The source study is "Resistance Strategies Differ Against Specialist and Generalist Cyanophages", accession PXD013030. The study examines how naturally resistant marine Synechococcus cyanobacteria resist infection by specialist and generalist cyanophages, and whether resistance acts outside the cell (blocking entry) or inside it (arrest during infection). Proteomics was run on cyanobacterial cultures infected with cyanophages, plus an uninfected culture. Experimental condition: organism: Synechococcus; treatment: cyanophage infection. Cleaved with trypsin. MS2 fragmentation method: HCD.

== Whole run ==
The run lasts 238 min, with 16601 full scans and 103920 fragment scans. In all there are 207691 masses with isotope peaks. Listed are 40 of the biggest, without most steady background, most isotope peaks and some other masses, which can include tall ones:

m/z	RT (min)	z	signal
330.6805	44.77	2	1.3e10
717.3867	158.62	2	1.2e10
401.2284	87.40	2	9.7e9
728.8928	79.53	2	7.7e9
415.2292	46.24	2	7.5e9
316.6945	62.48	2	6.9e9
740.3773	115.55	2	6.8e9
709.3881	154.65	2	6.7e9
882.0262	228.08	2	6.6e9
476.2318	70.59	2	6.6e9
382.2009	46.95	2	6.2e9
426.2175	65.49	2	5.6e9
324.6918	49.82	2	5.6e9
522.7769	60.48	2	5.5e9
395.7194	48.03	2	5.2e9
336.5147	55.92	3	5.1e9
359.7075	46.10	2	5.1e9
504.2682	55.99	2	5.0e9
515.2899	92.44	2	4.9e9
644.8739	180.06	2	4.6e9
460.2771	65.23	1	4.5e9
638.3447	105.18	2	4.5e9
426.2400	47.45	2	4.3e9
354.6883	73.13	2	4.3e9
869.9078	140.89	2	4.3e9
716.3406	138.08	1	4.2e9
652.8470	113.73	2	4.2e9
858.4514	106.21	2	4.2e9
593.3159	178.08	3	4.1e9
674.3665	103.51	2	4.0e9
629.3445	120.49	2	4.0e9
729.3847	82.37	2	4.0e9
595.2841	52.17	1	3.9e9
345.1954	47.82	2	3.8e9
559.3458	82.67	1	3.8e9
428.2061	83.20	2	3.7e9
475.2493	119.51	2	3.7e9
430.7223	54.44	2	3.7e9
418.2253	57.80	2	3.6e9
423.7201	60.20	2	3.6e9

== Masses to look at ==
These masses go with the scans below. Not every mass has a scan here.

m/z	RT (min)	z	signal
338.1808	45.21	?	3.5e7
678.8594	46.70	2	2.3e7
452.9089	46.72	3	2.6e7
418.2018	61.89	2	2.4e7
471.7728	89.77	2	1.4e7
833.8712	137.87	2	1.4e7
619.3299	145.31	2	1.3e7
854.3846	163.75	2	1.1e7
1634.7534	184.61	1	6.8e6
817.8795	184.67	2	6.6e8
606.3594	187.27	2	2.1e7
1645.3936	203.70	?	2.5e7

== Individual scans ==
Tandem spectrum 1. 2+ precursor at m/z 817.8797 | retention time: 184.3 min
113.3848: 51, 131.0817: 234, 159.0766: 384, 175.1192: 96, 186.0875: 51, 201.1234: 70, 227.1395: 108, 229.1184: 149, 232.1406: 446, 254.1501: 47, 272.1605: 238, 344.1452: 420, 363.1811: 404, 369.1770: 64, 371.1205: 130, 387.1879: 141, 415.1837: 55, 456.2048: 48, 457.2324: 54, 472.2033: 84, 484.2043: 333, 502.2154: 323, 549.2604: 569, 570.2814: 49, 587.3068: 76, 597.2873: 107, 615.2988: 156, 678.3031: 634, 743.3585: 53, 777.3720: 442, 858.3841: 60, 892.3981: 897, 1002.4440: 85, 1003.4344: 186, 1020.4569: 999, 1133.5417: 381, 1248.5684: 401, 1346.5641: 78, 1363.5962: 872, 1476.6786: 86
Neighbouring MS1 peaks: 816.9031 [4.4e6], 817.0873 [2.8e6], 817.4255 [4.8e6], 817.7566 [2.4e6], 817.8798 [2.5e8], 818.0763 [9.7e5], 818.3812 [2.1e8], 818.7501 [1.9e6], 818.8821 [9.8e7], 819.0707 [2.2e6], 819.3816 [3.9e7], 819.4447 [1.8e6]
Interpretation: SAIDDLQDVEWMGR [99%]
Peak identities: 175.1192 = y1; 232.1406 = y2; 363.1811 = y3; 549.2604 = y4; 678.3031 = y5; 777.3720 = y6; 892.3981 = y7; 1020.4569 = y8; 1133.5417 = y9; 1248.5684 = y10; 1363.5962 = y11; 1476.6786 = y12; 159.0766 = b2; 272.1605 = b3; 387.1879 = b4; 502.2154 = b5; 615.2988 = b6; 743.3585 = b7; 858.3841 = b8; 1002.4440 = y8-H2O; 1003.4344 = y8-NH3; 1346.5641 = y11-NH3; 254.1501 = b3-H2O; 369.1770 = b4-H2O; 484.2043 = b5-H2O; 597.2873 = b6-H2O; 131.0817 = a2; 587.3068 = a6; 201.1234 = internal ID-CO; 229.1184 = internal ID; 344.1452 = internal IDD; 415.1837 = internal AIDD; 457.2324 = internal IDDL; 472.2033 = internal DDLQ

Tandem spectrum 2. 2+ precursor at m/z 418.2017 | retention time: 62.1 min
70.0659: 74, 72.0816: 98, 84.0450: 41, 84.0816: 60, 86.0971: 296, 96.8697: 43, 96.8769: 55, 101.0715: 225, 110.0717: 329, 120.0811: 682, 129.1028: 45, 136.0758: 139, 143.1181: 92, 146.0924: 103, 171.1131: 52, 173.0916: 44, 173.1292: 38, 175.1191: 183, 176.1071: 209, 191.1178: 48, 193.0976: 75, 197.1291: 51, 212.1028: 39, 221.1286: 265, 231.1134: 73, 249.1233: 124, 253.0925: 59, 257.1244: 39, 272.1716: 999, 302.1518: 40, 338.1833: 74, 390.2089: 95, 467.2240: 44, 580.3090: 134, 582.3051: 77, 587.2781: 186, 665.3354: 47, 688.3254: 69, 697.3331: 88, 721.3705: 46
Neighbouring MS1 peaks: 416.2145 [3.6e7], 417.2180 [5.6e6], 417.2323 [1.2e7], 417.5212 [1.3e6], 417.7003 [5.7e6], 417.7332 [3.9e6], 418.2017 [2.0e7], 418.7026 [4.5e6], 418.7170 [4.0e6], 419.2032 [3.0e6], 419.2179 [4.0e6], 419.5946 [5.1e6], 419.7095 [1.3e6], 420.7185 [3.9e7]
Interpretation: FTAEDPR [99%]
Peak identities: 175.1191 = y1; 272.1716 = y2; 587.2781 = y5; 688.3254 = y6; 249.1233 = b2; 231.1134 = b2-H2O; 302.1518 = b3-H2O; 221.1286 = a2; 173.0916 = internal TA; 70.0659 = P immonium; 84.0450 = E-H2O immonium; 120.0811 = F immonium

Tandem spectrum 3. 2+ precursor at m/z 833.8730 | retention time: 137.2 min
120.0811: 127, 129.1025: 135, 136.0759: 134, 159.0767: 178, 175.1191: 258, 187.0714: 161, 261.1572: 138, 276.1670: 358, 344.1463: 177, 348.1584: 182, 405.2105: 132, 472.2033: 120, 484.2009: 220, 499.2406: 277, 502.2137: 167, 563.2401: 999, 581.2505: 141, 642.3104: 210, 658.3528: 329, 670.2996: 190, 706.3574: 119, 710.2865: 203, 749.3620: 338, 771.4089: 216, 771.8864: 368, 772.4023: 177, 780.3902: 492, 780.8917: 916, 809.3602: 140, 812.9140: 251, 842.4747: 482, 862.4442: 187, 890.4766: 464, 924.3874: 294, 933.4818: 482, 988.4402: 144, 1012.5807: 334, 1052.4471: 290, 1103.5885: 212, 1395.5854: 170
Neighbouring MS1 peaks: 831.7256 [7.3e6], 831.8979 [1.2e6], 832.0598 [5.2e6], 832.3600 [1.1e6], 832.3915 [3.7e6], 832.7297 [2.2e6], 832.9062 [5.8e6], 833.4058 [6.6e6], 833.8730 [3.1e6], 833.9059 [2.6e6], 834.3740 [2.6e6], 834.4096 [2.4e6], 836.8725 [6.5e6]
Relative to scan 1, this peptide measures about 31.99 Da heavier. Recurring here: that scan's b2, b5 and y1. Shifted by that mass: that scan's y4 to 581.2505, y5 to 710.2865, y6 to 809.3602, y7 to 924.3874, y8 to 1052.4471.
Interpretation: SAIDDLQDVEW[+15.9949]M[+15.9949]GR [75%]; another sequence or form [25%]
Peak identities: 175.1191 = y1; 581.2505 = y4; 710.2865 = y5; 809.3602 = y6; 924.3874 = y7; 1052.4471 = y8; 1395.5854 = y11; 159.0767 = b2; 502.2137 = b5; 563.2401 = y4-H2O; 484.2009 = b5-H2O

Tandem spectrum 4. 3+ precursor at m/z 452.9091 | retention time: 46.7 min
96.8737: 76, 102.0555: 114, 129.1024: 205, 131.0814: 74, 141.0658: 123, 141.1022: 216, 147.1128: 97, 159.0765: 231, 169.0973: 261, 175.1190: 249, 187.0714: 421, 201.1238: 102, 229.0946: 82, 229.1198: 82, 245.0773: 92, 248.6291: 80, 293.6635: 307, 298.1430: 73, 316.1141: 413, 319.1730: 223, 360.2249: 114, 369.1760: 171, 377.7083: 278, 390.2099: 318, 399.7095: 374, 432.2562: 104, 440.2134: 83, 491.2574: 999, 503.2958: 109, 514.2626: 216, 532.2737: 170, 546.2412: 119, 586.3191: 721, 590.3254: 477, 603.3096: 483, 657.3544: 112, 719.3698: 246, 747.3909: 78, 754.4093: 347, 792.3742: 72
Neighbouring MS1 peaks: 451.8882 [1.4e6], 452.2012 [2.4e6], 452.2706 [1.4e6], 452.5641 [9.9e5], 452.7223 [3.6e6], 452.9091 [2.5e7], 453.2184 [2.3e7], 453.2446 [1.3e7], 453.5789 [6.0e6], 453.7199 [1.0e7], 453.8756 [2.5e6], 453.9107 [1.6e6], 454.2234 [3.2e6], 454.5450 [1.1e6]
Interpretation: KSAGSTAPAPEAAAK [90%]
Peak identities: 147.1128 = y1; 360.2249 = y4; 586.3191 = y6; 293.6635 = y6++; 657.3544 = y7; 754.4093 = y8; 377.7083 = y8++; 532.2737 = b6; 603.3096 = b7; 129.1024 = y1-H2O; 201.1238 = y2-NH3; 514.2626 = b6-H2O; 369.1760 = internal APEA; 440.2134 = internal PEAAA; 102.0555 = E immonium

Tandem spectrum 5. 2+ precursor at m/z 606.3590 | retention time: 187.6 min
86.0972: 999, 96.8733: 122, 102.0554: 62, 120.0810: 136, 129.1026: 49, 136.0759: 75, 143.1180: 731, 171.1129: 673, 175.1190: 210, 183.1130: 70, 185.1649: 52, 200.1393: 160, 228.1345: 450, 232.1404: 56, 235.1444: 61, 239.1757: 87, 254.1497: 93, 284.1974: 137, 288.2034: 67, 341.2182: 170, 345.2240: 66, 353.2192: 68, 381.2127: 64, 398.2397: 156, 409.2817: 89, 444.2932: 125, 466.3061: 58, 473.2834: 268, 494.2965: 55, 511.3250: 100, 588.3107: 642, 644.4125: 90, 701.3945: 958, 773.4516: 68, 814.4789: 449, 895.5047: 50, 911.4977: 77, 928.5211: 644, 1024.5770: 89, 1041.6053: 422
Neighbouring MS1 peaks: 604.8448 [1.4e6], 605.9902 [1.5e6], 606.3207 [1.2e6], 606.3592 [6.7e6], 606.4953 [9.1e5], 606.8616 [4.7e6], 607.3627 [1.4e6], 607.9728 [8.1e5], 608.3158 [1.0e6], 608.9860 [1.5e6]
Interpretation: AVLNLLDNALR [99%]
Peak identities: 175.1190 = y1; 288.2034 = y2; 473.2834 = y4; 588.3107 = y5; 701.3945 = y6; 814.4789 = y7; 928.5211 = y8; 1041.6053 = y9; 171.1129 = b2; 284.1974 = b3; 398.2397 = b4; 511.3250 = b5; 911.4977 = y8-NH3; 1024.5770 = y9-NH3; 381.2127 = b4-NH3; 494.2965 = b5-NH3; 143.1180 = a2; 200.1393 = internal LN-CO; 228.1345 = internal LN; 341.2182 = internal LNL; 86.0972 = L/I immonium

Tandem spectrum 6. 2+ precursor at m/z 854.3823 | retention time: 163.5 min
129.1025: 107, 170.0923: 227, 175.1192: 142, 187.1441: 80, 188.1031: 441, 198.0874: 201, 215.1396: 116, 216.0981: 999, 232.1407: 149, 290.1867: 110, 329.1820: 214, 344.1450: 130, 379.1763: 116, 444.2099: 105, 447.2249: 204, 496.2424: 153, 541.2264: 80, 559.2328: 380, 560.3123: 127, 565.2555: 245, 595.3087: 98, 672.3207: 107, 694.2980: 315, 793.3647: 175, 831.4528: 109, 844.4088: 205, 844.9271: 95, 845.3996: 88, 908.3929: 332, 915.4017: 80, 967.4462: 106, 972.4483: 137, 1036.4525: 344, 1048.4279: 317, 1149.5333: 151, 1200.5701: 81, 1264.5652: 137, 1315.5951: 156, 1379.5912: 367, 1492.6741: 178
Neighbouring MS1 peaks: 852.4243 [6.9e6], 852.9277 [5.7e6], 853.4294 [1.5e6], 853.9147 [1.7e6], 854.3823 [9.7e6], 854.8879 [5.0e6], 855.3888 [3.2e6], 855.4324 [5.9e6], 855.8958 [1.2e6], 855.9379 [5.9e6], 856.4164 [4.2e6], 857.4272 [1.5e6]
Interpretation: [+57.0215]-SAIDDLQDVEWM[+15.9949]GR [70%]; another sequence or form [30%]
Peak identities: 175.1192 = y1; 232.1407 = y2; 379.1763 = y3; 565.2555 = y4; 694.2980 = y5; 793.3647 = y6; 908.3929 = y7; 1036.4525 = y8; 1149.5333 = y9; 1264.5652 = y10; 1379.5912 = y11; 1492.6741 = y12; 216.0981 = b2; 329.1820 = b3; 444.2099 = b4; 559.2328 = b5; 672.3207 = b6; 915.4017 = b8; 972.4483 = y8-CH4SO; 1200.5701 = y10-CH4SO; 1315.5951 = y11-CH4SO; 198.0874 = b2-H2O; 541.2264 = b5-H2O; 188.1031 = a2; 344.1450 = internal IDD

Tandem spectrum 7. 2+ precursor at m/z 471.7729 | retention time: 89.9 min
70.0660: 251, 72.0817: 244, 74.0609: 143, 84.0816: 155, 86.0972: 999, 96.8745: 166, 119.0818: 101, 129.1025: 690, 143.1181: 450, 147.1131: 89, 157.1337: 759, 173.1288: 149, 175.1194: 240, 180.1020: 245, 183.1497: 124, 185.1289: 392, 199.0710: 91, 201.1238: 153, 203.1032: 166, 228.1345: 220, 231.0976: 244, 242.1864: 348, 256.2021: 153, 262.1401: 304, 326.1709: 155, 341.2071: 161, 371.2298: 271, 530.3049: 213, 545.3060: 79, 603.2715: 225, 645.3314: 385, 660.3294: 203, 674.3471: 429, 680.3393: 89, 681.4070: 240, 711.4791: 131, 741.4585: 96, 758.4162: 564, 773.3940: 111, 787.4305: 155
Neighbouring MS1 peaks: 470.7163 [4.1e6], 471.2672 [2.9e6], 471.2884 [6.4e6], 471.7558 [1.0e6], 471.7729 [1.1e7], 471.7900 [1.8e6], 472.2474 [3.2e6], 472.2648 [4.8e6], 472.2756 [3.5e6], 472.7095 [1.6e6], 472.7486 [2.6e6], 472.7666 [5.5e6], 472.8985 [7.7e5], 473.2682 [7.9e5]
Interpretation: AILDQVQR [98%]
Peak identities: 175.1194 = y1; 530.3049 = y4; 645.3314 = y5; 758.4162 = y6; 185.1289 = b2; 157.1337 = a2; 72.0817 = V immonium; 86.0972 = L/I immonium

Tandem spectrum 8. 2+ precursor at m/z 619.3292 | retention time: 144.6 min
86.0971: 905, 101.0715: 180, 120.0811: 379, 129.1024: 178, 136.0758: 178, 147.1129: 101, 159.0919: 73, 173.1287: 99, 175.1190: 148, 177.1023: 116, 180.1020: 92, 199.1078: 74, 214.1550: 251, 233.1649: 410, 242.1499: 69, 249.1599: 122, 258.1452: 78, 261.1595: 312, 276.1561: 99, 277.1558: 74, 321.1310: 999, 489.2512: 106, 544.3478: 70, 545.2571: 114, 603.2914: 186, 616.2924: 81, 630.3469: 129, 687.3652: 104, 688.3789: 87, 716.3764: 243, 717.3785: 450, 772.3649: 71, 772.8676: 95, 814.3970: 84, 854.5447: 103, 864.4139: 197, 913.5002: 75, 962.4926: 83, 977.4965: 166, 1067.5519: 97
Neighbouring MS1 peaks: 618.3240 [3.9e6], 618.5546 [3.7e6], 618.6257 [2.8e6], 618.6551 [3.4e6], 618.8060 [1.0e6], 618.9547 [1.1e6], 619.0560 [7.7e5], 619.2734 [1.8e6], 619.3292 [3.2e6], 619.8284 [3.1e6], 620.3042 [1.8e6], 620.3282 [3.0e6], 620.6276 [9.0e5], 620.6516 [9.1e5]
Interpretation: LFLM[+15.9949]SPIDSAK [99%]
Peak identities: 147.1129 = y1; 630.3469 = y6; 717.3785 = y7; 864.4139 = y8; 977.4965 = y9; 489.2512 = y9++; 261.1595 = b2; 129.1024 = y1-H2O; 258.1452 = y5-H2O++; 913.5002 = y9-CH4SO; 233.1649 = a2; 86.0971 = L/I immonium; 120.0811 = F immonium

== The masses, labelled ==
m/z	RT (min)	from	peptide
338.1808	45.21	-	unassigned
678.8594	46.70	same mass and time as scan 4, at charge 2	KSAGSTAPAPEAAAK
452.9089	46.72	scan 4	KSAGSTAPAPEAAAK
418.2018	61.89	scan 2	FTAEDPR
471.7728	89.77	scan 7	AILDQVQR
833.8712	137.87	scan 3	SAIDDLQDVEW[+15.9949]M[+15.9949]GR (uncertain)
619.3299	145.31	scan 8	LFLM[+15.9949]SPIDSAK
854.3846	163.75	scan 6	[+57.0215]-SAIDDLQDVEWM[+15.9949]GR (uncertain)
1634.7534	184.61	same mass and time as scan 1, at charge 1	SAIDDLQDVEWMGR
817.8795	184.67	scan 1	SAIDDLQDVEWMGR
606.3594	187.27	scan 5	AVLNLLDNALR
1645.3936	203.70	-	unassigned